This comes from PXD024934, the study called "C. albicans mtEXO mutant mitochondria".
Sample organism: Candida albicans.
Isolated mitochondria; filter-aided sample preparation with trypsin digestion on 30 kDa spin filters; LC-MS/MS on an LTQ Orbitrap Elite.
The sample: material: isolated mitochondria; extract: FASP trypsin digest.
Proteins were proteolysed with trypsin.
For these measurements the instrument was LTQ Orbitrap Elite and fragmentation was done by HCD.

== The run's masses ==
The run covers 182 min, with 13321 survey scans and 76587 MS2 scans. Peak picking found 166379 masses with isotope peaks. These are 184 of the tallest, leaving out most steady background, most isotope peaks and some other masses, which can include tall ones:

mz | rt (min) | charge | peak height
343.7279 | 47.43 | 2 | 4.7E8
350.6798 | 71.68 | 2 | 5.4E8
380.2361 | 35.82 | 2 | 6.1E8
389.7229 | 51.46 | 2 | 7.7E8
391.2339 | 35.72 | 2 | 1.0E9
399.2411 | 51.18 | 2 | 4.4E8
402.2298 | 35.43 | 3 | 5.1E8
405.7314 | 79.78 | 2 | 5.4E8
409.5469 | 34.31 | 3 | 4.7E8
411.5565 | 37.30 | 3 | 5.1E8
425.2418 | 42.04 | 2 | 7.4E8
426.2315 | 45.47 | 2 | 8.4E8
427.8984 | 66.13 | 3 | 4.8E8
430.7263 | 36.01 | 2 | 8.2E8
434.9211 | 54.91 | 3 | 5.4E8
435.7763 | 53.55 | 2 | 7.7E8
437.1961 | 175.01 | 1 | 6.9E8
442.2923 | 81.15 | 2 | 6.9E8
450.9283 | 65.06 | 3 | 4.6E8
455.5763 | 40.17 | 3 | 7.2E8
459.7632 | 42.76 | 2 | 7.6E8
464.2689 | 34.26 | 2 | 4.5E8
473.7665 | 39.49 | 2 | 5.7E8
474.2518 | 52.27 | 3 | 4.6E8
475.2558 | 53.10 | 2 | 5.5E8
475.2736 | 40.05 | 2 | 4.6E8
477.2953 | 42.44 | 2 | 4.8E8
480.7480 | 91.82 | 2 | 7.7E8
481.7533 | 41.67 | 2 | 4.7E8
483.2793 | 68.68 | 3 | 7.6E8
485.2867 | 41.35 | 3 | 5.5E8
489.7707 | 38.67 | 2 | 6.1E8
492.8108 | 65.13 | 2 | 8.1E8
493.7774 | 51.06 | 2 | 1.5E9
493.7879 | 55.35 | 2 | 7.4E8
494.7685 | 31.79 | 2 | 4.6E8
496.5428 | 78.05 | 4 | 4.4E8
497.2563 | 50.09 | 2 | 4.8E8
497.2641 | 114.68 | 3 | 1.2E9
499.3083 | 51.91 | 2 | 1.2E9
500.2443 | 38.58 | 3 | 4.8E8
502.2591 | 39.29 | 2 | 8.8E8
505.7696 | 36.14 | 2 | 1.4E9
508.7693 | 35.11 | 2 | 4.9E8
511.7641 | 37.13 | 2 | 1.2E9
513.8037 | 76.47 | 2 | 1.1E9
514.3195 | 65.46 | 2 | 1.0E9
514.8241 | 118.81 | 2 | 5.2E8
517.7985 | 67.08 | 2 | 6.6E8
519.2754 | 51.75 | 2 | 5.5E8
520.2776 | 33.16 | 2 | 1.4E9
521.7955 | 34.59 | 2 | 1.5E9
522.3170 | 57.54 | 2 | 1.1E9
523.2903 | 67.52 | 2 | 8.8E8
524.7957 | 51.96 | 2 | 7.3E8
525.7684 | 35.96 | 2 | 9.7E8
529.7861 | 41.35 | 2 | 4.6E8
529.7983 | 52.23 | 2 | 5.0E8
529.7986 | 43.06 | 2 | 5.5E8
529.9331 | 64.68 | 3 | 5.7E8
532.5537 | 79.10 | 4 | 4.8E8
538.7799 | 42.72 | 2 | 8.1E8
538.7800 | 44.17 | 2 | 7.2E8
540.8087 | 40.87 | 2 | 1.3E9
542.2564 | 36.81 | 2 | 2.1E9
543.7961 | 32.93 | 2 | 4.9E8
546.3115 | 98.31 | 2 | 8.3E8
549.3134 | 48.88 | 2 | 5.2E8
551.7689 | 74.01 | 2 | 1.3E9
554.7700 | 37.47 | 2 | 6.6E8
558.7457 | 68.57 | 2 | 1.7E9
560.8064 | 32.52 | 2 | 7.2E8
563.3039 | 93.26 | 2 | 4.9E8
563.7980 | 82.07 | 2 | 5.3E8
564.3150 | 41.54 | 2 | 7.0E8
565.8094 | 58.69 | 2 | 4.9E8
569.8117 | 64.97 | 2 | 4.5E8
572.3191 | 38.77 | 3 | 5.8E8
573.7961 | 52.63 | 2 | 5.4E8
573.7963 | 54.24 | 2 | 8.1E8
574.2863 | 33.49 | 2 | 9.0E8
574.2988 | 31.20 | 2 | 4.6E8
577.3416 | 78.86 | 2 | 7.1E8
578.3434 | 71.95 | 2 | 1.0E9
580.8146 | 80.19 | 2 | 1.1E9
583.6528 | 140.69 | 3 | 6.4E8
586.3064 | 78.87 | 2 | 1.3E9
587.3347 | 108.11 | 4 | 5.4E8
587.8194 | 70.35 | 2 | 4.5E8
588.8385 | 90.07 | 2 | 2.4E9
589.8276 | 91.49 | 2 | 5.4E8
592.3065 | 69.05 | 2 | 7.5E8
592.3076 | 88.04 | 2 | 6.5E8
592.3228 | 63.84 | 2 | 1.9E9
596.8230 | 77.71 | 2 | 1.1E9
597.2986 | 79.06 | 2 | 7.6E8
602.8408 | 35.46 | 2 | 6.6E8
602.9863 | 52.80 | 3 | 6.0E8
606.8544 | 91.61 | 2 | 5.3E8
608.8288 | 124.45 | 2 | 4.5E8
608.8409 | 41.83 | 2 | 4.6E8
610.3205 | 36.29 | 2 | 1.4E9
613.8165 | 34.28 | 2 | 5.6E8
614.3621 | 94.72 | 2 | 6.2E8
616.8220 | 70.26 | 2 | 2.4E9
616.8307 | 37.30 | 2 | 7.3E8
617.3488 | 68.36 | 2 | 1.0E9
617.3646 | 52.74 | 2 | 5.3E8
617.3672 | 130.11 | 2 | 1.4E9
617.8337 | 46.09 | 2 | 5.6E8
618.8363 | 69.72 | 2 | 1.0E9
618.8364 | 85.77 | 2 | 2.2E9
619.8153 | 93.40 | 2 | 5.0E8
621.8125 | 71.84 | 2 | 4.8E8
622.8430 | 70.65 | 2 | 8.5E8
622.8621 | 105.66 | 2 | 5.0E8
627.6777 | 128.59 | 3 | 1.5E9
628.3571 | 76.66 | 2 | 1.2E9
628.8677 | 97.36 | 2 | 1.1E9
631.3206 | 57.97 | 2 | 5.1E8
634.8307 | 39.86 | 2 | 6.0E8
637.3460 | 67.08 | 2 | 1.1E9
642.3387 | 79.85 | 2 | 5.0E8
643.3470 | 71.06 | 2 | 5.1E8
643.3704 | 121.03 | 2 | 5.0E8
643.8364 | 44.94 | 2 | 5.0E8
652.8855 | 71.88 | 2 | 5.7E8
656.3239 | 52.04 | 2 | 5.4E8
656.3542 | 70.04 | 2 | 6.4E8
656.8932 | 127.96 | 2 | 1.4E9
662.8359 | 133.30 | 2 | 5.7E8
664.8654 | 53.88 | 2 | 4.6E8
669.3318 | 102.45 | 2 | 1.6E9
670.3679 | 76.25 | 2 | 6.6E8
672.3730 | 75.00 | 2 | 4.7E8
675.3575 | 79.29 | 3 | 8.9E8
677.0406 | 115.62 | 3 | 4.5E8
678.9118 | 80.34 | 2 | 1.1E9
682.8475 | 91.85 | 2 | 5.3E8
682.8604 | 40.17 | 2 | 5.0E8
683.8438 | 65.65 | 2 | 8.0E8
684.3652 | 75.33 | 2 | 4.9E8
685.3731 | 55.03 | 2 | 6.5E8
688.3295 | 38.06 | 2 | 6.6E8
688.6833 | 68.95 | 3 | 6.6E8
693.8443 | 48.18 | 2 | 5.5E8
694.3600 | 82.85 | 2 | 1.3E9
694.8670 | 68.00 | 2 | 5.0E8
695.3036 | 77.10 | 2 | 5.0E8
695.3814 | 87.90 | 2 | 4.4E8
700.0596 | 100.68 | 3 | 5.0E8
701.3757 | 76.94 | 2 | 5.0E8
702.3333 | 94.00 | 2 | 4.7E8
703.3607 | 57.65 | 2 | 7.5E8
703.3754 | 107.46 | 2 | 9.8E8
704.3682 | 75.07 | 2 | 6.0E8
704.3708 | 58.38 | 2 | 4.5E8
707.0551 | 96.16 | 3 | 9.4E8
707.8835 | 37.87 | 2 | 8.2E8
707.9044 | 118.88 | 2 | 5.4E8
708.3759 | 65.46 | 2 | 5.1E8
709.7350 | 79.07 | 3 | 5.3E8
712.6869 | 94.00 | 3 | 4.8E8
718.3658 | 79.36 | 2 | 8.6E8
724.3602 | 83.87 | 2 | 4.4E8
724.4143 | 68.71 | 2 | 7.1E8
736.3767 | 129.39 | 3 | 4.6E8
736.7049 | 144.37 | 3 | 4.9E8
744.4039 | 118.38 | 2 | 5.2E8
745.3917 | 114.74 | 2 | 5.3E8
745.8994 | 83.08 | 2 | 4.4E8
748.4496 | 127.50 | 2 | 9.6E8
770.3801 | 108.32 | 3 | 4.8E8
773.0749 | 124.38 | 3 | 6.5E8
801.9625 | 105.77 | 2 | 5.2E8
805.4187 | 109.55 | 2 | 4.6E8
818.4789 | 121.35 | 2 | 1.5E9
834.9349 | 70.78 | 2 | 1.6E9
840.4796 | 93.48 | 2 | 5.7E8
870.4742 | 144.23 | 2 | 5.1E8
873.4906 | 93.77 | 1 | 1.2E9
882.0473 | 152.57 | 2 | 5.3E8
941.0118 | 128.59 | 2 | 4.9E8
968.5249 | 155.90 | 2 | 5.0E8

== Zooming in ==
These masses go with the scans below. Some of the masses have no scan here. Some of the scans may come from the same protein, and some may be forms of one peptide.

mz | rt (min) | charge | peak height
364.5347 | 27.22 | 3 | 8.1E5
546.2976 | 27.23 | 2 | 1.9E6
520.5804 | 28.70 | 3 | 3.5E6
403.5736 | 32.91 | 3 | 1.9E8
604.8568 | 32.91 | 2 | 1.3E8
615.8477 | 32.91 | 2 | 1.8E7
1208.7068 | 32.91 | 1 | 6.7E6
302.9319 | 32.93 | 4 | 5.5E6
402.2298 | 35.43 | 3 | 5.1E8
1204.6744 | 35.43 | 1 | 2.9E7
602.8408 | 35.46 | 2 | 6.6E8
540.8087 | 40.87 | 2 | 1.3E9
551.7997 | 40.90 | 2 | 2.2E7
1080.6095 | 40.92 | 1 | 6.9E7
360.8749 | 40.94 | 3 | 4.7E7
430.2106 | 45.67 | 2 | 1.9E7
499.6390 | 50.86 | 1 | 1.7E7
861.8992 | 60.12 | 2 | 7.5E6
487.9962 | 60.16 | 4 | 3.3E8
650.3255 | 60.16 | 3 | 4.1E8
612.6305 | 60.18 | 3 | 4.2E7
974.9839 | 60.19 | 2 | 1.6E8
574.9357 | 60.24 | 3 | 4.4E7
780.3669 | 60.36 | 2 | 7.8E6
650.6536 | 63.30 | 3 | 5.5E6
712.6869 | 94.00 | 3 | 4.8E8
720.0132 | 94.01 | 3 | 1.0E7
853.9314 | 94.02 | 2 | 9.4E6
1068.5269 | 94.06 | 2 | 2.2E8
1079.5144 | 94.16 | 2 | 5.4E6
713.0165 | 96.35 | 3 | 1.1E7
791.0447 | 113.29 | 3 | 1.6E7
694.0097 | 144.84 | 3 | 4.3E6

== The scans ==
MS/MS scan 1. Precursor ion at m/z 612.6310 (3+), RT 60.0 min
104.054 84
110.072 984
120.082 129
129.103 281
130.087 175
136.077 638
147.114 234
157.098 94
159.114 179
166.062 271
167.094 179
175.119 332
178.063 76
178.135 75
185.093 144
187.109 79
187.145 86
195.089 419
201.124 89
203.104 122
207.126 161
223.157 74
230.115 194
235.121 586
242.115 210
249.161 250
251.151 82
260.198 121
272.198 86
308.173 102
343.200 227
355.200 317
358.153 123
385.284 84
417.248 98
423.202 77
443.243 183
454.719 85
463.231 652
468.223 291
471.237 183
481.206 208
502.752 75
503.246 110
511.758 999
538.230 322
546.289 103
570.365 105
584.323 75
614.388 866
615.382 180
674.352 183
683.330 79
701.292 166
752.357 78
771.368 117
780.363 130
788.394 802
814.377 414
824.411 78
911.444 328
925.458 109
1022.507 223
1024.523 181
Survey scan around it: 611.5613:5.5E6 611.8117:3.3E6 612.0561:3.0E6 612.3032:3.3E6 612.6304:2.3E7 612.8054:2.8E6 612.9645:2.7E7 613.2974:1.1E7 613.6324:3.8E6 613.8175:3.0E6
Interpretation: LYGHLDDPHNQEIER
P(correct): 99%
Annotated peaks:
- y1, 175.119
- y3, 417.248
- y4, 546.289
- y5, 674.352
- y6, 788.394
- y7, 925.458
- y7^2+, 463.231
- y8, 1022.507
- y8^2+, 511.758
- y11^2+, 683.330
- y13^2+, 780.363
- b4, 471.237
- b5, 584.323
- b7, 814.377
- y6-NH3, 771.368
- y7-NH3^2+, 454.719
- y8-H2O^2+, 502.752
- y8-NH3^2+, 503.246
- a2, 249.161
- a4, 443.243
- internal GH-CO, 167.094
- internal GH, 195.089
- internal PH-CO, 207.126
- internal HL-CO, 223.157
- internal PH, 235.121
- internal HL, 251.151
- internal GHL, 308.173
- internal YGH, 358.153
- internal GHLD, 423.202
- internal HLDD, 481.206
- imm H, 110.072
- imm Y, 136.077

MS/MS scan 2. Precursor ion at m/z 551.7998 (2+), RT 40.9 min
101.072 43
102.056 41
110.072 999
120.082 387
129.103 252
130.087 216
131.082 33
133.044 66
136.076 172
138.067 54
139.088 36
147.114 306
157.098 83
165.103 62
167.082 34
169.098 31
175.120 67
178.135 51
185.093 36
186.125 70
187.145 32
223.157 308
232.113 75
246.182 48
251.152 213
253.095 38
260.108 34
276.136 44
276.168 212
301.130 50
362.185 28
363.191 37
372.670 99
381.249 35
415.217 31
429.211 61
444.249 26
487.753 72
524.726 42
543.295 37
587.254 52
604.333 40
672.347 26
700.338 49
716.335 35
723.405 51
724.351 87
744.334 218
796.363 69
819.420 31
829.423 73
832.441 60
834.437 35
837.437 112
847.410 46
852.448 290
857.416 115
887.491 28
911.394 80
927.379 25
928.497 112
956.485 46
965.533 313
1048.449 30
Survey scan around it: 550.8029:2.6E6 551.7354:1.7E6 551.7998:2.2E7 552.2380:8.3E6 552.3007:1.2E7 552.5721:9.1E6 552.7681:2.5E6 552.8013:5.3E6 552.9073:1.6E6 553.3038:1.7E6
Interpretation: HLENVEIVK plus a sodium ion in place of a proton (+21.982 Da), site not determined
P(correct): 90%
Annotated peaks:
- y1, 147.114
- y2, 246.182
- y6, 723.405
- y7, 852.448
- y8, 965.533
- b2, 251.152
- b6, 744.334
- b6^2+, 372.670
- b7, 857.416
- b7^2+, 429.211
- b8, 956.485
- y1-H2O, 129.103
- y1-NH3, 130.087
- y7-H2O, 834.437
- b3-H2O, 362.185
- a2, 223.157
- a6, 716.335
- a7, 829.423
- a8, 928.497
- imm E, 102.056
- imm H, 110.072

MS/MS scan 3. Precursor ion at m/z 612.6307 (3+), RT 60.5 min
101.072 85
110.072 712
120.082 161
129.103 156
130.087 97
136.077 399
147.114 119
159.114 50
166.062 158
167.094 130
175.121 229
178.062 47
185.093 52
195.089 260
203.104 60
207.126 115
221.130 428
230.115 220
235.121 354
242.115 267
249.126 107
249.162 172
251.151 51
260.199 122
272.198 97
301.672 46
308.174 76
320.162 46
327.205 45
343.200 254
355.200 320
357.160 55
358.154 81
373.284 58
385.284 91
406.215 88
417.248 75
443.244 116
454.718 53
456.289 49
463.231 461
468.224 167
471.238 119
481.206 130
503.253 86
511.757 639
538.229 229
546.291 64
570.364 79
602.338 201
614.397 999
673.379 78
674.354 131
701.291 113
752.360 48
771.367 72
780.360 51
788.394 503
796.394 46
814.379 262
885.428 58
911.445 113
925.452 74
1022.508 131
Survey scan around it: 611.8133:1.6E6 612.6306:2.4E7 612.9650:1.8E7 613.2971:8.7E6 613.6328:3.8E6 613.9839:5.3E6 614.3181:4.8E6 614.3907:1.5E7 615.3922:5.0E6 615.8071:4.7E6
Same precursor as scan 1. Recurring here: that scan's y3, y4, y5, y6, y7, y7^2+, y8 and y8^2+.
Interpretation: LYGHLDDPHNQEIER
P(correct): 99%
Annotated peaks:
- y1, 175.121
- y3, 417.248
- y4, 546.291
- y5, 674.354
- y6, 788.394
- y7, 925.452
- y7^2+, 463.231
- y8, 1022.508
- y8^2+, 511.757
- b4, 471.238
- b7, 814.379
- y6-NH3, 771.367
- y7-NH3^2+, 454.718
- a2, 249.162
- a4, 443.244
- internal GHL, 308.174
- internal YGH, 358.154
- internal HLDD, 481.206
- imm Q, 101.072
- imm H, 110.072
- imm Y, 136.077

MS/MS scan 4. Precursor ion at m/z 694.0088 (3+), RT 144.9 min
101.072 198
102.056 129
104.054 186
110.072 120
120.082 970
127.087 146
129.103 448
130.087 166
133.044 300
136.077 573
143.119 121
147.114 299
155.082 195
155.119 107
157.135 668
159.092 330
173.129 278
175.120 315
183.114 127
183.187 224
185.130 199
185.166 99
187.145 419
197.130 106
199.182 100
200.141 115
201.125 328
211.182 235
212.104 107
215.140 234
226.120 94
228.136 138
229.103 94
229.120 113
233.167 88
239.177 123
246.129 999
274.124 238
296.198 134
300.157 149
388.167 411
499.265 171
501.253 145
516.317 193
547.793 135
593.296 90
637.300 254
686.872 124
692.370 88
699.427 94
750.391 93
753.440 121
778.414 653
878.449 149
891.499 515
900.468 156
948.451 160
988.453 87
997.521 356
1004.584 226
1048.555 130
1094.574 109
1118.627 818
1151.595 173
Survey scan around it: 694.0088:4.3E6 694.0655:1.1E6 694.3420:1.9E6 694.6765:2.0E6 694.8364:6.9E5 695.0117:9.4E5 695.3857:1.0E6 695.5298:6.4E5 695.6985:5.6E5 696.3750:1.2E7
Interpretation: AIDLNKEVYDFLSTAC[Carbamidomethyl]AK with a sodium ion in place of a proton (+21.982 Da) (unlocalised)
P(correct): 40%
Annotated peaks:
- y1, 147.114
- y6, 637.300
- y7, 750.391
- y16^2+, 948.451
- b2, 185.130
- b3, 300.157
- y1-H2O, 129.103
- y1-NH3, 130.087
- y2-H2O, 200.141
- y2-NH3, 201.125
- a2, 157.135
- imm E, 102.056
- imm F, 120.082
- imm C(cam), 133.044
- imm Y, 136.077

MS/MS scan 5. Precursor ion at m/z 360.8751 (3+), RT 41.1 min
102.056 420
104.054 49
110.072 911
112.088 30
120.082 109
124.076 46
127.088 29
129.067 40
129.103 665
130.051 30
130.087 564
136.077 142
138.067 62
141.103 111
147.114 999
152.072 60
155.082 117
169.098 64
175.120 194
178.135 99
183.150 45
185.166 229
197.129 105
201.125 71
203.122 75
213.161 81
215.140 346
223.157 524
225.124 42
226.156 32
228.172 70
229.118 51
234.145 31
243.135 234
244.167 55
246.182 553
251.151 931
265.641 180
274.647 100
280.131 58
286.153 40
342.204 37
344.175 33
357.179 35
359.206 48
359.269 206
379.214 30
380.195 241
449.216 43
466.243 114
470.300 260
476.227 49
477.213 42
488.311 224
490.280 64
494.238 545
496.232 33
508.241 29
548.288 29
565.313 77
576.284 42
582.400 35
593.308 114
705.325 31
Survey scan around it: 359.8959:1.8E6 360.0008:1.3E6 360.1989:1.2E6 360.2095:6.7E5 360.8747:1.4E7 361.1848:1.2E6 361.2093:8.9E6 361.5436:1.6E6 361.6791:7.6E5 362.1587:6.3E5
Against scan 2, this peptide measures about 21.98 Da lighter. The peaks in common include that scan's b2, y1 and y2.
Interpretation: HLENVEIVK
P(correct): 99%
Annotated peaks:
- y1, 147.114
- y2, 246.182
- y3, 359.269
- y4, 488.311
- b2, 251.151
- b3, 380.195
- b4, 494.238
- b5, 593.308
- y1-H2O, 129.103
- y1-NH3, 130.087
- y2-H2O, 228.172
- y4-H2O, 470.300
- b4-H2O, 476.227
- b4-NH3, 477.213
- b5-NH3, 576.284
- b6-NH3, 705.325
- a2, 223.157
- a4, 466.243
- a5, 565.313
- internal IV-CO, 185.166
- internal VE-CO, 201.125
- internal IV, 213.161
- internal LE-CO, 215.140
- internal LE-H2O, 225.124
- internal VE, 229.118
- internal LE, 243.135
- internal VEI, 342.204
- internal LEN, 357.179
- imm E, 102.056
- imm H, 110.072

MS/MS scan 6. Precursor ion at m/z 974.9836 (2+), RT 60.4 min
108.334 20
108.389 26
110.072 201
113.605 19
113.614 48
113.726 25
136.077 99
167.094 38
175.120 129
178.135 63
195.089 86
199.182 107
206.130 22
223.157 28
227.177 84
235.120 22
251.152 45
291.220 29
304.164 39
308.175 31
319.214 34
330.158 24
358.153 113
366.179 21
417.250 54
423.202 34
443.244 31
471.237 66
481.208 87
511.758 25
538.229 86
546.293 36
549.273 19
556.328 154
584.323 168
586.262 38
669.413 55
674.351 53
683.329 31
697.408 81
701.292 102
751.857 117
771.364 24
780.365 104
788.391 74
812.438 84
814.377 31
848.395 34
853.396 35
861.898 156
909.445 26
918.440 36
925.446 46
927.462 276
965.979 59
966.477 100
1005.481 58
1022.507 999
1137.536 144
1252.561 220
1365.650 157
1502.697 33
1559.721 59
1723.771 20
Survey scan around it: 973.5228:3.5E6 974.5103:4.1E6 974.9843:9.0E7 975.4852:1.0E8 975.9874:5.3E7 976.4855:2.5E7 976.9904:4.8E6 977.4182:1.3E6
Against scan 1, this peptide measures about 113.08 Da heavier. The two peak together, so the shorter may have broken off the longer in the ion source. Shared peaks include that scan's y4, y5, y6, y7, y8, y8^2+, y11^2+ and y13^2+. Shifted by that mass: that scan's b4 to 584.323 (b5 here), b5 to 697.408 (b6 here), b7 to 927.462 (b8 here).
Interpretation: LLYGHLDDPHNQEIER
P(correct): 99%
Annotated peaks:
- y1, 175.120
- y2, 304.164
- y3, 417.250
- y4, 546.293
- y5, 674.351
- y6, 788.391
- y7, 925.446
- y8, 1022.507
- y8^2+, 511.758
- y9, 1137.536
- y10, 1252.561
- y11, 1365.650
- y11^2+, 683.329
- y12, 1502.697
- y12^2+, 751.857
- y13, 1559.721
- y13^2+, 780.365
- y14^2+, 861.898
- y15^2+, 918.440
- b2, 227.177
- b5, 584.323
- b6, 697.408
- b7, 812.438
- b8, 927.462
- y6-NH3, 771.364
- y8-NH3, 1005.481
- y14-NH3^2+, 853.396
- b8-H2O, 909.445
- a2, 199.182
- a5, 556.328
- a6, 669.413
- precursor-H2O^2+, 965.979
- precursor-NH3^2+, 966.477
- internal GH-CO, 167.094
- internal GH, 195.089
- internal HL-CO, 223.157
- internal PH, 235.120
- internal HL, 251.152
- internal GHL, 308.175
- internal YGH, 358.153
- internal HLD, 366.179
- internal GHLD, 423.202
- internal LYGH, 471.237
- internal HLDD, 481.208
- imm H, 110.072
- imm Y, 136.077

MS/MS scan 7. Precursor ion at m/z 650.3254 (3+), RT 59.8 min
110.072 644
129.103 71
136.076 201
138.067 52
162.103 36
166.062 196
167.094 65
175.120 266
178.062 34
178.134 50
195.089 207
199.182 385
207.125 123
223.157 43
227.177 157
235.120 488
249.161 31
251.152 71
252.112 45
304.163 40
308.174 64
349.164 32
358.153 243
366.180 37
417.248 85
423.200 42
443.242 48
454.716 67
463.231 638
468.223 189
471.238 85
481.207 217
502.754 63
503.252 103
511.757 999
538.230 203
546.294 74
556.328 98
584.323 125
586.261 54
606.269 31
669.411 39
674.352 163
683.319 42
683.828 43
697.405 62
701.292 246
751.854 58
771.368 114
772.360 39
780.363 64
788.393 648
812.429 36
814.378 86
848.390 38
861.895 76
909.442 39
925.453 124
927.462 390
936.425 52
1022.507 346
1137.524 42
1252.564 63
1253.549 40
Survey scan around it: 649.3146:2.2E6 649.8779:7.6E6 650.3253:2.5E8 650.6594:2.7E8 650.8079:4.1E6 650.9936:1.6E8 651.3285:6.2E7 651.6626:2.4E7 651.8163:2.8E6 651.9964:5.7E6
The same neutral mass as scan 6, in a different charge state. Recurring here: scan 6's y8, y8^2+, y9, y10, y11^2+, y12^2+, y13^2+ and y14^2+.
Interpretation: LLYGHLDDPHNQEIER
P(correct): 99%
Annotated peaks:
- y1, 175.120
- y2, 304.163
- y3, 417.248
- y4, 546.294
- y5, 674.352
- y6, 788.393
- y7, 925.453
- y7^2+, 463.231
- y8, 1022.507
- y8^2+, 511.757
- y9, 1137.524
- y10, 1252.564
- y11^2+, 683.319
- y12^2+, 751.854
- y13^2+, 780.363
- y14^2+, 861.895
- b2, 227.177
- b5, 584.323
- b6, 697.405
- b7, 812.429
- b8, 927.462
- y6-NH3, 771.368
- y7-NH3^2+, 454.716
- y8-H2O^2+, 502.754
- b8-H2O, 909.442
- a2, 199.182
- a5, 556.328
- a6, 669.411
- internal GH-CO, 167.094
- internal GH, 195.089
- internal PH-CO, 207.125
- internal HL-CO, 223.157
- internal PH, 235.120
- internal HL, 251.152
- internal HN, 252.112
- internal GHL, 308.174
- internal PHN, 349.164
- internal YGH, 358.153
- internal HLD, 366.180
- internal GHLD, 423.200
- internal LYGH, 471.238
- internal HLDD, 481.207
- internal PHNQE, 606.269
- imm H, 110.072
- imm Y, 136.076

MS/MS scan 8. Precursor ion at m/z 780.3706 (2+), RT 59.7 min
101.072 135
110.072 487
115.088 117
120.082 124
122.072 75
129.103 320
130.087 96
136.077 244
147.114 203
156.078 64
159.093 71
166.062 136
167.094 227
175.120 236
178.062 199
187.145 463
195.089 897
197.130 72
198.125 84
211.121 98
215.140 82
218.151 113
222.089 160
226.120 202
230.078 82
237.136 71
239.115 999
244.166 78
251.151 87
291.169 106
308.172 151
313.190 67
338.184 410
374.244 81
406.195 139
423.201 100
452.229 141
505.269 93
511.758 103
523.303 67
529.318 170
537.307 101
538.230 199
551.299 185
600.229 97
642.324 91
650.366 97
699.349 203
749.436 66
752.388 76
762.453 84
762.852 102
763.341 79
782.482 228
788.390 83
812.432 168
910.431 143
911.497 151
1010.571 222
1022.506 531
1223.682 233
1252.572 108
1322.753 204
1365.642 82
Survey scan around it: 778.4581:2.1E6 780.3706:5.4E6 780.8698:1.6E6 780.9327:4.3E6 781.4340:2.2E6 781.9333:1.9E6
Against scan 3, the neutral mass is about 276.14 Da lighter. Recurring here: that scan's y1, y6, y8 and y8^2+. Moved by the same mass: scan 3's b4 to 195.089 (b2 here), b7 to 538.230 (b5 here).
Interpretation: GHLDDPHNQEIER
P(correct): 99%
Annotated peaks:
- y1, 175.120
- y6, 788.390
- y8, 1022.506
- y8^2+, 511.758
- y10, 1252.572
- y11, 1365.642
- b2, 195.089
- b3, 308.172
- b4, 423.201
- b5, 538.230
- a2, 167.094
- imm Q, 101.072
- imm H, 110.072

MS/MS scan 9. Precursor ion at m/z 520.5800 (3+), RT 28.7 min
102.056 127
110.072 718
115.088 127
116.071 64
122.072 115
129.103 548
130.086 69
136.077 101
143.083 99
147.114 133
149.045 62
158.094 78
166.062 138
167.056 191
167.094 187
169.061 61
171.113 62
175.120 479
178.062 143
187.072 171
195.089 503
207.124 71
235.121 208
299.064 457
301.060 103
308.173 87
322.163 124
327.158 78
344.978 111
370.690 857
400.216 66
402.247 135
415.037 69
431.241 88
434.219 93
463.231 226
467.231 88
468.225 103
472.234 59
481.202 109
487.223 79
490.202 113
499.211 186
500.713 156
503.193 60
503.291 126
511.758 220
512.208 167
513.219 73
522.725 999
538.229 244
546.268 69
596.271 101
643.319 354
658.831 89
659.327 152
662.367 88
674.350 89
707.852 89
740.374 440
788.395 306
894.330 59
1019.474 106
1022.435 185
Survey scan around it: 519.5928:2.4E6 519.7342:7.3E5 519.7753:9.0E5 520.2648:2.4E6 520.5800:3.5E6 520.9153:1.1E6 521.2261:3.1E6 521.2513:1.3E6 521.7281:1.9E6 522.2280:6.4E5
The same neutral mass as scan 8, in a different charge state, but 31 min earlier. Shared peaks include scan 8's b2, b3, b5, y1, y6 and y8^2+.
Interpretation: GHLDDPHNQEIER
P(correct): 99%
Annotated peaks:
- y1, 175.120
- y5, 674.350
- y6, 788.395
- y7^2+, 463.231
- y8^2+, 511.758
- b2, 195.089
- b3, 308.173
- b5, 538.229
- y1-NH3, 158.094
- b9-NH3^2+, 499.211
- a2, 167.094
- imm E, 102.056
- imm H, 110.072

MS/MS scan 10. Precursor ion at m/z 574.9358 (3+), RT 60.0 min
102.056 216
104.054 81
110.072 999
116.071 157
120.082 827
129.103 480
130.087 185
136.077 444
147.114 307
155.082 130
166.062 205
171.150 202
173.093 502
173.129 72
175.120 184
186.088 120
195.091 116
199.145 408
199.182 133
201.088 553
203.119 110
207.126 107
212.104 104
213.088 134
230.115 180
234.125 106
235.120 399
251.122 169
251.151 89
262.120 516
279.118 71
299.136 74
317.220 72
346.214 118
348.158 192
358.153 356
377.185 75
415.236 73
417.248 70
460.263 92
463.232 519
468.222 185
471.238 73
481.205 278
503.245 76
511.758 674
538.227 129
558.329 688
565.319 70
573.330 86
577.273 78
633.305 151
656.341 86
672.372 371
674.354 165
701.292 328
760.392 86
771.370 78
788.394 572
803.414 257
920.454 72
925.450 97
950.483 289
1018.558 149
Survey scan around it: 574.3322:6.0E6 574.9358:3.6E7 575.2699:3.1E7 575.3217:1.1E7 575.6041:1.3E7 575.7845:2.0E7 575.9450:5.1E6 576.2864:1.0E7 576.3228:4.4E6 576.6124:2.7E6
Compared with scan 3, this peptide measures about 113.08 Da lighter. The peaks in common include scan 3's y1, y3, y5, y6, y7, y7^2+ and y8^2+. Shifted by that mass: scan 3's b4 to 358.153 (b3 here), b7 to 701.292 (b6 here).
Interpretation: YGHLDDPHNQEIER
P(correct): 99%
Annotated peaks:
- y1, 175.120
- y3, 417.248
- y5, 674.354
- y6, 788.394
- y7, 925.450
- y7^2+, 463.232
- y8^2+, 511.758
- b3, 358.153
- b4, 471.238
- b6, 701.292
- y5-H2O, 656.341
- y6-NH3, 771.370
- y8-NH3^2+, 503.245
- internal HLDD, 481.205
- imm E, 102.056
- imm H, 110.072
- imm Y, 136.077

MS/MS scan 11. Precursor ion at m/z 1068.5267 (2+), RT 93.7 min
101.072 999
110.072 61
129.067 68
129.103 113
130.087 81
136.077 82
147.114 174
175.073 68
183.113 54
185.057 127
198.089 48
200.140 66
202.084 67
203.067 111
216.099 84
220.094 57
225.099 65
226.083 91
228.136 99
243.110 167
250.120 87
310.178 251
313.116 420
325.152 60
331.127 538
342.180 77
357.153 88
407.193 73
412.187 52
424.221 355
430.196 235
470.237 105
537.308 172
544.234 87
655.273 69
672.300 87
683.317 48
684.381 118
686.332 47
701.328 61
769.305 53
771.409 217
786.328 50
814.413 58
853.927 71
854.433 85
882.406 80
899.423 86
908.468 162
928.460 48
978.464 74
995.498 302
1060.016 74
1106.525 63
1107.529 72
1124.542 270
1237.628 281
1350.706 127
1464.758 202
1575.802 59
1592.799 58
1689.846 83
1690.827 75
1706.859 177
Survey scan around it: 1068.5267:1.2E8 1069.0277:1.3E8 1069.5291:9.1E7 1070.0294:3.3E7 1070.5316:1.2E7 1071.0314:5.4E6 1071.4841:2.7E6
Interpretation: DSQVNQNLLESHSFINYK
P(correct): 99%
Annotated peaks:
- y1, 147.114
- y2, 310.178
- y3, 424.221
- y4, 537.308
- y5, 684.381
- y6, 771.409
- y7, 908.468
- y8, 995.498
- y9, 1124.542
- y10, 1237.628
- y11, 1350.706
- y12, 1464.758
- y13, 1592.799
- y14, 1706.859
- y14^2+, 853.927
- b2, 203.067
- b3, 331.127
- b4, 430.196
- b5, 544.234
- b6, 672.300
- b8, 899.423
- y1-H2O, 129.103
- y1-NH3, 130.087
- y3-NH3, 407.193
- y8-NH3, 978.464
- y9-H2O, 1106.525
- y13-NH3, 1575.802
- y14-NH3, 1689.846
- b2-H2O, 185.057
- b3-H2O, 313.116
- b4-H2O, 412.187
- b6-NH3, 655.273
- b8-NH3, 882.406
- a2, 175.073
- precursor-NH3^2+, 1060.016
- internal SQ-H2O, 198.089
- internal QV-CO, 200.140
- internal SQ, 216.099
- internal SH, 225.099
- internal QV, 228.136
- internal NQ, 243.110
- internal QVN, 342.180
- internal NQN, 357.153
- internal QVNQ, 470.237
- imm Q, 101.072
- imm H, 110.072
- imm Y, 136.077
- y14^2+ isotope, 854.433
- y9-H2O isotope, 1107.529

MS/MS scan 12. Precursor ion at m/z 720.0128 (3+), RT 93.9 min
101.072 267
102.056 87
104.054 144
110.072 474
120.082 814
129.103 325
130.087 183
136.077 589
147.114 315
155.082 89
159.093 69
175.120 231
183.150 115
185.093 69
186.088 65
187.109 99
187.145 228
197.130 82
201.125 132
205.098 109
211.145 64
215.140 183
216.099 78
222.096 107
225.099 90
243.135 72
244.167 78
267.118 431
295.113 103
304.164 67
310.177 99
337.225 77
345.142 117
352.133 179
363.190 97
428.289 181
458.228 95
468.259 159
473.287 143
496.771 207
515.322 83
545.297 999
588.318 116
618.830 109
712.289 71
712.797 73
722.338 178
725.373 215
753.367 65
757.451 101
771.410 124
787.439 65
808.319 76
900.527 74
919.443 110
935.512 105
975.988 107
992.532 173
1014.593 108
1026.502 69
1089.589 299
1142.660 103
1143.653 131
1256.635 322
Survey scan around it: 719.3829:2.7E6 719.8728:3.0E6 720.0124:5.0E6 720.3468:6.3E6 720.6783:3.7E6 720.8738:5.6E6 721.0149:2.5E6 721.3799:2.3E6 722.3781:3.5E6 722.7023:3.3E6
Interpretation: DSQVNQNLLESHSFINYK + a sodium ion in place of a proton (+21.982 Da) (site open)
P(correct): 35%
Annotated peaks:
- y1, 147.114
- y2, 310.177
- y6, 771.410
- y1-H2O, 129.103
- y1-NH3, 130.087
- imm Q, 101.072
- imm H, 110.072
- imm F, 120.082
- imm Y, 136.077

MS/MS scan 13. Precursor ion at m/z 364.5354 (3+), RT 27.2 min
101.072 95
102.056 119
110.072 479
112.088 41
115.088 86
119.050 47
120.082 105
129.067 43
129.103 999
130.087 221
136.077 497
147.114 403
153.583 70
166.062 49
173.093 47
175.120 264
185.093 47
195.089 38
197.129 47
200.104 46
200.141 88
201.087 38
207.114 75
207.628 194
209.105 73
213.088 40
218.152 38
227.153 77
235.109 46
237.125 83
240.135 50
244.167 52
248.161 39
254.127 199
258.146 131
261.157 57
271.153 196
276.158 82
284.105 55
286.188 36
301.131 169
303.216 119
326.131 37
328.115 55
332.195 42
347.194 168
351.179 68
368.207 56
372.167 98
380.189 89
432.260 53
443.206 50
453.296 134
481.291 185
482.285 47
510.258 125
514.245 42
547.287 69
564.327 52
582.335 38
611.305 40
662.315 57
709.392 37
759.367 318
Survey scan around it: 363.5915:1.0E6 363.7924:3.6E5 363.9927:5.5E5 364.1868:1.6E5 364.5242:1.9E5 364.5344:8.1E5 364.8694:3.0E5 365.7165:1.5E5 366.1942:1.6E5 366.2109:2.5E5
Interpretation: NRPLTYAEK
P(correct): 99%
Annotated peaks:
- y1, 147.114
- y2, 276.158
- y3, 347.194
- y4, 510.258
- y5, 611.305
- b2, 271.153
- b3, 368.207
- b4, 481.291
- b5, 582.335
- y1-H2O, 129.103
- y1-NH3, 130.087
- y2-H2O, 258.146
- b2-NH3, 254.127
- b3-NH3, 351.179
- b5-H2O, 564.327
- a4, 453.296
- imm E, 102.056
- imm R-NH3, 112.088
- imm Y, 136.077

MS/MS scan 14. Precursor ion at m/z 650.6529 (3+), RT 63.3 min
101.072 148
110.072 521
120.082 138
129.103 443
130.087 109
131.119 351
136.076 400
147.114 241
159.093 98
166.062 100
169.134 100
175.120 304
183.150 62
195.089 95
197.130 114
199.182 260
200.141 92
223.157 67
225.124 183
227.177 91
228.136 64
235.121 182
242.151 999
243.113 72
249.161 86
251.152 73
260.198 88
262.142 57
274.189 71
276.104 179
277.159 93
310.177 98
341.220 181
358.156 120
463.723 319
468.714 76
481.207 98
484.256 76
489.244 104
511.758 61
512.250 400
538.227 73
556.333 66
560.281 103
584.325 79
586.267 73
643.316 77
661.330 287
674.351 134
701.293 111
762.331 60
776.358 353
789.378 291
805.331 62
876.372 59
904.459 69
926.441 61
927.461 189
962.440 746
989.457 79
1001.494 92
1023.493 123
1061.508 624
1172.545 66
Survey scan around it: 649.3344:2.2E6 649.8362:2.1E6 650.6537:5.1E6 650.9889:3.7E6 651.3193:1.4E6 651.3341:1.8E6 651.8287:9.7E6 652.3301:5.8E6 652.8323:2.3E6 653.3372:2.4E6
Relative to scan 7, this peptide measures about 0.98 Da heavier. Recurring here: that scan's b2, b5, b8, y1 and y5. Shifted by that mass, divided by the ion's charge: that scan's y6 to 789.378, y7 to 926.441, y7^2+ to 463.723, y8 to 1023.493, y8^2+ to 512.250.
Interpretation: LLYGHLDDPHN[Deamidated]QEIER
P(correct): 90%
Annotated peaks:
- y1, 175.120
- y5, 674.351
- y6, 789.378
- y7, 926.441
- y7^2+, 463.723
- y8, 1023.493
- y8^2+, 512.250
- b2, 227.177
- b5, 584.325
- b8, 927.461
- a2, 199.182
- internal YGH, 358.156
- internal HLDD, 481.207
- imm Q, 101.072
- imm H, 110.072
- imm Y, 136.076

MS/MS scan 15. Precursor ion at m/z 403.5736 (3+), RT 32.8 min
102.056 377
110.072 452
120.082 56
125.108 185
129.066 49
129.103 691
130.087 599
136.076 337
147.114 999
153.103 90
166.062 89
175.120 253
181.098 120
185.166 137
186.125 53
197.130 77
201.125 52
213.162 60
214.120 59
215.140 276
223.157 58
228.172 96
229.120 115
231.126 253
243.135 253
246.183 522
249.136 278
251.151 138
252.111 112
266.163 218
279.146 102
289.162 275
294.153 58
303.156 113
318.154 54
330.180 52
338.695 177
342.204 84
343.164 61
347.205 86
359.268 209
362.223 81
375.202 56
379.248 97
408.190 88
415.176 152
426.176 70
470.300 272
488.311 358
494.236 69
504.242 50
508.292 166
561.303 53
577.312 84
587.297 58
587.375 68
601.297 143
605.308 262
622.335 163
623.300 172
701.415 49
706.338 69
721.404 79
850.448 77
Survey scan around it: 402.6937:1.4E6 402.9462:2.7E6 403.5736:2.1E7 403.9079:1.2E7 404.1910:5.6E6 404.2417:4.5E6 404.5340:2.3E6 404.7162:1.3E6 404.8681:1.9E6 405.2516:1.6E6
Compared with scan 5, this peptide measures about 128.10 Da heavier. The peaks in common include that scan's y1, y2, y3 and y4. Moved by the same mass: that scan's b2 to 379.248 (b3 here), b3 to 508.292 (b4 here), b4 to 622.335 (b5 here), b5 to 721.404 (b6 here).
Interpretation: KHLENVEIVK
P(correct): 99%
Annotated peaks:
- y1, 147.114
- y2, 246.183
- y3, 359.268
- y4, 488.311
- y5, 587.375
- b2, 266.163
- b3, 379.248
- b4, 508.292
- b5, 622.335
- b6, 721.404
- b7, 850.448
- y1-H2O, 129.103
- y1-NH3, 130.087
- y2-H2O, 228.172
- y4-H2O, 470.300
- b2-NH3, 249.136
- b3-NH3, 362.223
- b5-NH3, 605.308
- b5-NH3^2+, 303.156
- internal IV-CO, 185.166
- internal NV-CO, 186.125
- internal VE-CO, 201.125
- internal IV, 213.162
- internal NV, 214.120
- internal LE-CO, 215.140
- internal HL-CO, 223.157
- internal VE, 229.120
- internal LE, 243.135
- internal HL, 251.151
- internal VEI, 342.204
- internal ENV, 343.164
- internal HLEN, 494.236
- imm E, 102.056
- imm H, 110.072

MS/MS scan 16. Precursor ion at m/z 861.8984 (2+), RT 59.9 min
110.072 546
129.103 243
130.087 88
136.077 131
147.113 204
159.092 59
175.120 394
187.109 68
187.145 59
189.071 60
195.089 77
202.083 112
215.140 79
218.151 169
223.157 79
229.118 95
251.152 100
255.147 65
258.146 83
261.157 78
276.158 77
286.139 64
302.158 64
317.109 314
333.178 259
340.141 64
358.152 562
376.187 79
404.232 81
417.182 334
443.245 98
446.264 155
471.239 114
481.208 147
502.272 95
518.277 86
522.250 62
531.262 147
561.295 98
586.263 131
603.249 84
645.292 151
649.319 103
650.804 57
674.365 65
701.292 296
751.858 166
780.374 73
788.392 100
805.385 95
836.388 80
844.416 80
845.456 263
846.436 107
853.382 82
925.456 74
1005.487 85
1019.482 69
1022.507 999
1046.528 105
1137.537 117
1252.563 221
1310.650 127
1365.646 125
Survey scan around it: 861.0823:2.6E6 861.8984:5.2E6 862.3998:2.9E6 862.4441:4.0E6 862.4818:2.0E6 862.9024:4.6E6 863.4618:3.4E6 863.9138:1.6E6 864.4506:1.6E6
The same neutral mass as scan 10, at another charge and at about the same time. Recurring here: that scan's b3, b4, b6, y1, y6 and y7.
Interpretation: YGHLDDPHNQEIER
P(correct): 99%
Annotated peaks:
- y1, 175.120
- y6, 788.392
- y7, 925.456
- y8, 1022.507
- y9, 1137.537
- y10, 1252.563
- y11, 1365.646
- y12^2+, 751.858
- y13^2+, 780.374
- b3, 358.152
- b4, 471.239
- b5, 586.263
- b6, 701.292
- y8-NH3, 1005.487
- b3-H2O, 340.141
- a4, 443.245
- precursor-NH3^2+, 853.382
- internal GH, 195.089
- internal HL-CO, 223.157
- internal LD, 229.118
- internal HL, 251.152
- internal HLDD, 481.208
- imm H, 110.072
- imm Y, 136.077

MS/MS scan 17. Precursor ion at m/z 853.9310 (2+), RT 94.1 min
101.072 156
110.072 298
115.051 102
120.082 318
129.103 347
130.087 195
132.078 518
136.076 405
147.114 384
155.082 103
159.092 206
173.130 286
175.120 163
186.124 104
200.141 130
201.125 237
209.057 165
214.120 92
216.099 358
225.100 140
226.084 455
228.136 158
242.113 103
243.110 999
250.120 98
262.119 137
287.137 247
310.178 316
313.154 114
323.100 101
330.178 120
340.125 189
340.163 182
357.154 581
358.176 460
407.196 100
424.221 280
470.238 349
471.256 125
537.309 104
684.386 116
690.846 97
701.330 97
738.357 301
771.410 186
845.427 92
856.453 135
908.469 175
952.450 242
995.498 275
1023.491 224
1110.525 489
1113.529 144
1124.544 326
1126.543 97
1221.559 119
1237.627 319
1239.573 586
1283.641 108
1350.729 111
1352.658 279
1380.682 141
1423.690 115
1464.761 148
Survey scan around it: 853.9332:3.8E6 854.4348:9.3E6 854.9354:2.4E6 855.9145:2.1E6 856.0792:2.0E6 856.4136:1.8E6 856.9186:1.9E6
Compared with scan 11, the neutral mass is about 429.19 Da lighter. The peaks in common include scan 11's y3, y4, y6, y7, y8, y9, y10 and y12. Moved by the same mass: that scan's b6 to 243.110 (b2 here), b8 to 470.238 (b4 here).
Interpretation: NQNLLESHSFINYK
P(correct): 99%
Annotated peaks:
- y1, 147.114
- y2, 310.178
- y3, 424.221
- y4, 537.309
- y6, 771.410
- y7, 908.469
- y8, 995.498
- y9, 1124.544
- y10, 1237.627
- y12, 1464.761
- b2, 243.110
- b3, 357.154
- b4, 470.238
- b9, 1023.491
- b11, 1283.641
- y1-H2O, 129.103
- y1-NH3, 130.087
- y3-NH3, 407.196
- b2-H2O, 225.100
- b2-NH3, 226.084
- b3-NH3, 340.125
- precursor-NH3^2+, 845.427
- internal NL-CO, 200.141
- internal NL, 228.136
- imm Q, 101.072
- imm H, 110.072
- imm F, 120.082
- imm Y, 136.076

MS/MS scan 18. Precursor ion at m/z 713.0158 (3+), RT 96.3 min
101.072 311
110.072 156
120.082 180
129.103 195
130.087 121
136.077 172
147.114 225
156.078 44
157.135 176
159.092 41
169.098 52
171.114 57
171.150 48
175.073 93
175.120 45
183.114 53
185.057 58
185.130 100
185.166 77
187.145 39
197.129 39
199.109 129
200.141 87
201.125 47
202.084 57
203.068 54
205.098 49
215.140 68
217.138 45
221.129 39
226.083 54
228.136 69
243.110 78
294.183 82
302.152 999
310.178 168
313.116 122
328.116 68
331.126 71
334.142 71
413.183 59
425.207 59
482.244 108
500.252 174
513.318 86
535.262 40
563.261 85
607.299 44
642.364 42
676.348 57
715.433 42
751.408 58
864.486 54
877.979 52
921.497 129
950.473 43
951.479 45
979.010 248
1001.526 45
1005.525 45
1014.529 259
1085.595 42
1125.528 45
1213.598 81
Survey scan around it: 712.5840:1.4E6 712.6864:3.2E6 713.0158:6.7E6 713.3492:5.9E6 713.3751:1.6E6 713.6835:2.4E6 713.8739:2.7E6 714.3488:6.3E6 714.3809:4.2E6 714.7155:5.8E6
Compared with scan 11, the neutral mass is about 0.99 Da heavier. Recurring here: scan 11's b2, b3, y1 and y2. Shifted by that mass: that scan's y3 to 425.207, y9 to 1125.528.
Interpretation: DSQVNQNLLESHSFIN[Deamidated]YK
P(correct): 90%
Annotated peaks:
- y1, 147.114
- y2, 310.178
- y3, 425.207
- y9, 1125.528
- y9^2+, 563.261
- y11^2+, 676.348
- b2, 203.068
- b3, 331.126
- y1-H2O, 129.103
- y1-NH3, 130.087
- b2-H2O, 185.057
- b3-H2O, 313.116
- a2, 175.073
- imm Q, 101.072
- imm H, 110.072
- imm F, 120.082
- imm Y, 136.077

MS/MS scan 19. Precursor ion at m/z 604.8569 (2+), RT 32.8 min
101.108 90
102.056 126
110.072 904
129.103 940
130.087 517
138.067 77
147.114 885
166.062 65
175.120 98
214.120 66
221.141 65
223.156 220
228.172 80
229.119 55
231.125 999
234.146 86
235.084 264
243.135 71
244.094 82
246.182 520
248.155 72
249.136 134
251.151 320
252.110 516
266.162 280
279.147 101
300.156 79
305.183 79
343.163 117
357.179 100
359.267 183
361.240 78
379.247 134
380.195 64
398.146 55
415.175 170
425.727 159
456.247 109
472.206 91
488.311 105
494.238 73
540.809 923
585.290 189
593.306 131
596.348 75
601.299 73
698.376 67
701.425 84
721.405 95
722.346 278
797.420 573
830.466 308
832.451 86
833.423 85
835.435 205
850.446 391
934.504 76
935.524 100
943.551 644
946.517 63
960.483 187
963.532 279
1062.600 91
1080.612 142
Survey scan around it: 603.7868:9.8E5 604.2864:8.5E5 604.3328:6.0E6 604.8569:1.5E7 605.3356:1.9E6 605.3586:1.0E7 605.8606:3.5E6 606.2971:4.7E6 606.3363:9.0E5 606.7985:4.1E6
Same neutral mass as scan 15, at another charge and at about the same time. Recurring here: that scan's b2, b3, b6, b7, y1, y2, y3 and y4.
Interpretation: KHLENVEIVK
P(correct): 99%
Annotated peaks:
- y1, 147.114
- y2, 246.182
- y3, 359.267
- y4, 488.311
- y6, 701.425
- y7, 830.466
- y8, 943.551
- y9, 1080.612
- y9^2+, 540.809
- b2, 266.162
- b3, 379.247
- b6, 721.405
- b7, 850.446
- b7^2+, 425.727
- b8, 963.532
- b9, 1062.600
- y1-H2O, 129.103
- y1-NH3, 130.087
- y2-H2O, 228.172
- b2-H2O, 248.155
- b2-NH3, 249.136
- b3-H2O, 361.240
- b7-NH3, 833.423
- a1, 101.108
- precursor-NH3^2+, 596.348
- internal NV, 214.120
- internal HL-CO, 223.156
- internal VE, 229.119
- internal LE, 243.135
- internal EN, 244.094
- internal HL, 251.151
- internal ENV, 343.163
- internal LEN, 357.179
- internal HLE, 380.195
- internal LENV, 456.247
- internal ENVE, 472.206
- internal HLEN, 494.238
- imm E, 102.056
- imm H, 110.072

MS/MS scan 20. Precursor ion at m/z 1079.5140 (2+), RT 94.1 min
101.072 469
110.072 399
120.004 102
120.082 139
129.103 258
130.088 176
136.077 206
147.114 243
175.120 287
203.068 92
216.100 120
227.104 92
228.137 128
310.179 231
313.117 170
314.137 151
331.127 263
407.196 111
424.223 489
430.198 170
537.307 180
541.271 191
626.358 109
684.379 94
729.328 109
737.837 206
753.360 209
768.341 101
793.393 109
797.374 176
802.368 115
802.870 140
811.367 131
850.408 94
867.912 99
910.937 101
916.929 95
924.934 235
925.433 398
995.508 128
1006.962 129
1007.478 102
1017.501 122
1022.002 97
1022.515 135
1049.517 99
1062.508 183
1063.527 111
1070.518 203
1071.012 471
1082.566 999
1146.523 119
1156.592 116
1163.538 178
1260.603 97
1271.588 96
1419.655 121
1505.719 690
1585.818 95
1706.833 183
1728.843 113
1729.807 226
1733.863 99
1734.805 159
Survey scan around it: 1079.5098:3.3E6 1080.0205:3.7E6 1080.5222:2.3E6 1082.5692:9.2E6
Against scan 11, this peptide measures about 21.97 Da heavier. Recurring here: scan 11's b3, b4, y1, y2, y3, y4, y5 and y8. Moved by the same mass: scan 11's y9 to 1146.523, y14 to 1728.843.
Interpretation: DSQVNQNLLESHSFINYK + a sodium ion in place of a proton (+21.982 Da) (site open)
P(correct): 90%
Annotated peaks:
- y1, 147.114
- y2, 310.179
- y3, 424.223
- y4, 537.307
- y5, 684.379
- y8, 995.508
- y9, 1146.523
- y14, 1728.843
- y17^2+, 1022.002
- b2, 203.068
- b3, 331.127
- b4, 430.198
- b10, 1163.538
- b13^2+, 737.837
- b14^2+, 811.367
- b15, 1734.805
- b15^2+, 867.912
- b16^2+, 924.934
- y1-H2O, 129.103
- y1-NH3, 130.088
- y3-NH3, 407.196
- b3-H2O, 313.117
- b7-H2O, 768.341
- b13-NH3^2+, 729.328
- b14-H2O^2+, 802.368
- b14-NH3^2+, 802.870
- a15, 1706.833
- precursor-H2O^2+, 1070.518
- precursor-NH3^2+, 1071.012
- internal SQ, 216.100
- internal QV, 228.137
- imm Q, 101.072
- imm H, 110.072
- imm F, 120.082
- imm Y, 136.077
- b16^2+ isotope, 925.433

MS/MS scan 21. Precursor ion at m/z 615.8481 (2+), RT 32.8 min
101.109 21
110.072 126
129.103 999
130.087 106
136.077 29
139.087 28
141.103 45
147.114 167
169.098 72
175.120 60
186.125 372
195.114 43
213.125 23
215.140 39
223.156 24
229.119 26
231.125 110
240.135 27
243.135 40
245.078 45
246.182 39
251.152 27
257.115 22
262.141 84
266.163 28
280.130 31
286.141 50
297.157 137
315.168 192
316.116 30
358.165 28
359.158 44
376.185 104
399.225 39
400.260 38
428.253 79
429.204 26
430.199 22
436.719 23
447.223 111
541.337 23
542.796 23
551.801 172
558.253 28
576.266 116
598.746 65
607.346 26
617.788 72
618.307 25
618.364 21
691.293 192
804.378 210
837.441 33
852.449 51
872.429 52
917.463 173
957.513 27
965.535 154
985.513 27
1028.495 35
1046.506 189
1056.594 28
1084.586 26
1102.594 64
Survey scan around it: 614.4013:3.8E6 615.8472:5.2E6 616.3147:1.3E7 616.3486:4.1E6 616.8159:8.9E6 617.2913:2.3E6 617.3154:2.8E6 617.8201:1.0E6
Against scan 19, this peptide measures about 21.98 Da heavier. The peaks in common include that scan's b2, y1 and y2. Moved by the same mass, divided by the ion's charge: scan 19's b7 to 872.429, b7^2+ to 436.719, b8 to 985.513, b9 to 1084.586, y7 to 852.449.
Interpretation: KHLENVEIVK and a sodium ion in place of a proton (+21.982 Da), position not fixed by the fragments
P(correct): 90%
Annotated peaks:
- y1, 147.114
- y2, 246.182
- y7, 852.449
- y8, 965.535
- y9, 1102.594
- y9^2+, 551.801
- b2, 266.163
- b7, 872.429
- b7^2+, 436.719
- b8, 985.513
- b9, 1084.586
- b9^2+, 542.796
- y1-H2O, 129.103
- y1-NH3, 130.087
- a1, 101.109
- a8, 957.513
- a9, 1056.594
- imm H, 110.072

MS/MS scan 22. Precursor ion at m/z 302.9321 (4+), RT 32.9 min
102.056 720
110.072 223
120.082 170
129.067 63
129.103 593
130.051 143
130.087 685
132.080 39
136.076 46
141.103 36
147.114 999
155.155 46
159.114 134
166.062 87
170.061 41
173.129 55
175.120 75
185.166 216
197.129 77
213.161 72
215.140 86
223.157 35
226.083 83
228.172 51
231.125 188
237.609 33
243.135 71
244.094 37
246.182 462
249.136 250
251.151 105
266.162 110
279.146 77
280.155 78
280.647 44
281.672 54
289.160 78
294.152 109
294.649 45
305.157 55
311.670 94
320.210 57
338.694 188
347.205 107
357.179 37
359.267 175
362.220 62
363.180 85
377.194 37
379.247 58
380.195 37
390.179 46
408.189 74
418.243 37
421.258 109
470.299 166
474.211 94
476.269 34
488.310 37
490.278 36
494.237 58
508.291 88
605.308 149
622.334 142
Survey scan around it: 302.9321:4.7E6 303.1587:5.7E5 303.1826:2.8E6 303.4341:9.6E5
The same neutral mass as scan 19, in a different charge state and at about the same time. The peaks in common include scan 19's b2, b3, y1, y2, y3 and y4.
Interpretation: KHLENVEIVK
P(correct): 99%
Annotated peaks:
- y1, 147.114
- y2, 246.182
- y3, 359.267
- y4, 488.310
- b2, 266.162
- b3, 379.247
- b4, 508.291
- b5, 622.334
- b5^2+, 311.670
- y1-H2O, 129.103
- y1-NH3, 130.087
- y2-H2O, 228.172
- y4-H2O, 470.299
- b2-NH3, 249.136
- b3-NH3, 362.220
- b4-H2O, 490.278
- b5-NH3, 605.308
- internal IV-CO, 185.166
- internal IV, 213.161
- internal LE-CO, 215.140
- internal HL-CO, 223.157
- internal EN-H2O, 226.083
- internal LE, 243.135
- internal EN, 244.094
- internal HL, 251.151
- internal LEN, 357.179
- internal HLE, 380.195
- internal HLEN, 494.237
- imm E, 102.056
- imm H, 110.072

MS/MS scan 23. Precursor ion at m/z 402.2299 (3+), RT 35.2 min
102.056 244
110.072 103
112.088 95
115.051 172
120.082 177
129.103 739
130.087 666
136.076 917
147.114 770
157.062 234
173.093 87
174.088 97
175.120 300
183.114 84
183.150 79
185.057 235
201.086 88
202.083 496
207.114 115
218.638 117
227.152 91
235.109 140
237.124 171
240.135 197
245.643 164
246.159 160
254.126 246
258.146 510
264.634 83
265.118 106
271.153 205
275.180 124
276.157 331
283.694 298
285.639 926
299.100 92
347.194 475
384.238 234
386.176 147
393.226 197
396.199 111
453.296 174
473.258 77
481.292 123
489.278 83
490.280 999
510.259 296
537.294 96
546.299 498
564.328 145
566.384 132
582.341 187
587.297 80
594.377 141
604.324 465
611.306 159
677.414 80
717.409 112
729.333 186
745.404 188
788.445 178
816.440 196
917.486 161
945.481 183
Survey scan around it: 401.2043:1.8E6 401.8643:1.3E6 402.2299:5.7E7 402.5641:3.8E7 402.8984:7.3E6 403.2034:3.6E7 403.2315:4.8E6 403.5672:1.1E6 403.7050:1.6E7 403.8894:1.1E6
Relative to scan 13, the neutral mass is about 113.08 Da heavier. Shared peaks include scan 13's y1, y2, y3, y4 and y5. Moved by the same mass: that scan's b2 to 384.238 (b3 here), b3 to 481.292 (b4 here), b4 to 594.377 (b5 here).
Interpretation: LNRPLTYAEK
P(correct): 99%
Annotated peaks:
- y1, 147.114
- y2, 276.157
- y3, 347.194
- y4, 510.259
- y5, 611.306
- y8^2+, 489.278
- y9^2+, 546.299
- b3, 384.238
- b4, 481.292
- b5, 594.377
- y1-H2O, 129.103
- y1-NH3, 130.087
- y2-H2O, 258.146
- y9-H2O^2+, 537.294
- b6-H2O, 677.414
- a4, 453.296
- a5, 566.384
- imm E, 102.056
- imm R-NH3, 112.088
- imm Y, 136.076

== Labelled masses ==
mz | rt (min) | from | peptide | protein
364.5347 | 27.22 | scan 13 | NRPLTYAEK | ACO1
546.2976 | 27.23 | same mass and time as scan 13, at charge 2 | NRPLTYAEK | ACO1
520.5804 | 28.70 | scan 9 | GHLDDPHNQEIER | ACO1
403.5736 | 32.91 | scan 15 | KHLENVEIVK | ACO1
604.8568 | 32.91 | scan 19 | KHLENVEIVK | ACO1
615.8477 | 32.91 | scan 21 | KHLENVEIVK and a sodium ion in place of a proton (+21.982 Da), position not fixed by the fragments | ACO1
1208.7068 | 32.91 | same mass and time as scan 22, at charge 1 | KHLENVEIVK | ACO1
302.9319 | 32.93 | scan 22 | KHLENVEIVK | ACO1
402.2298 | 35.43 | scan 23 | LNRPLTYAEK | ACO1
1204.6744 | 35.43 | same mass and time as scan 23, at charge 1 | LNRPLTYAEK | ACO1
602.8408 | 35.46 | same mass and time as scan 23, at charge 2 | LNRPLTYAEK | ACO1
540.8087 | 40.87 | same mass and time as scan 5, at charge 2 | HLENVEIVK | ACO1
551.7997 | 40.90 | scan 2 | HLENVEIVK and a sodium ion in place of a proton (+21.982 Da), position not fixed by the fragments | ACO1
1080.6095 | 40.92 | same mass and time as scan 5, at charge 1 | HLENVEIVK | ACO1
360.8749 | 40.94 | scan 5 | HLENVEIVK | ACO1
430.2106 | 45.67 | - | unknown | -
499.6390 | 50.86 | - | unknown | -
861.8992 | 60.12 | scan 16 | YGHLDDPHNQEIER | ACO1
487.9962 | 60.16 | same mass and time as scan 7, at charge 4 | LLYGHLDDPHNQEIER | ACO1
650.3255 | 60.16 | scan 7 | LLYGHLDDPHNQEIER | ACO1
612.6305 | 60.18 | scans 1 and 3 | LYGHLDDPHNQEIER | ACO1
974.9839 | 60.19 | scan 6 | LLYGHLDDPHNQEIER | ACO1
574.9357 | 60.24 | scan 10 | YGHLDDPHNQEIER | ACO1
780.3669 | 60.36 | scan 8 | GHLDDPHNQEIER | ACO1
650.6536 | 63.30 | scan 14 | LLYGHLDDPHN[Deamidated]QEIER | ACO1
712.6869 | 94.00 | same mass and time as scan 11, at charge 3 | DSQVNQNLLESHSFINYK | ACO1
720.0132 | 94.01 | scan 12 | DSQVNQNLLESHSFINYK with a sodium ion in place of a proton (+21.982 Da) (unlocalised) (only a guess) | ACO1, if the peptide is right
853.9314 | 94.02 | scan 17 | NQNLLESHSFINYK | ACO1
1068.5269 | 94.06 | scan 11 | DSQVNQNLLESHSFINYK | ACO1
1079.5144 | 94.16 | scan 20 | DSQVNQNLLESHSFINYK and a sodium ion in place of a proton (+21.982 Da), position not fixed by the fragments | ACO1
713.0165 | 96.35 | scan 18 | DSQVNQNLLESHSFIN[Deamidated]YK | ACO1
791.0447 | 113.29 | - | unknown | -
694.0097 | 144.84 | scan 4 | AIDLNKEVYDFLSTAC[Carbamidomethyl]AK and a sodium ion in place of a proton (+21.982 Da), position not fixed by the fragments (only a guess) | ACO1, if the peptide is right

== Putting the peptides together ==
- Scans 1, 2, 3, 5, 6, 7, 8, 9, 10, 11, 13, 14, 15, 16, 17, 18, 19, 20, 21, 22 and 23: 10 peptides of Aconitate hydratase, mitochondrial (ACO1, P82611). These scans cover residues 26-53 and 56-81 of its 777 residues. Scans 4 and 12 may belong here too.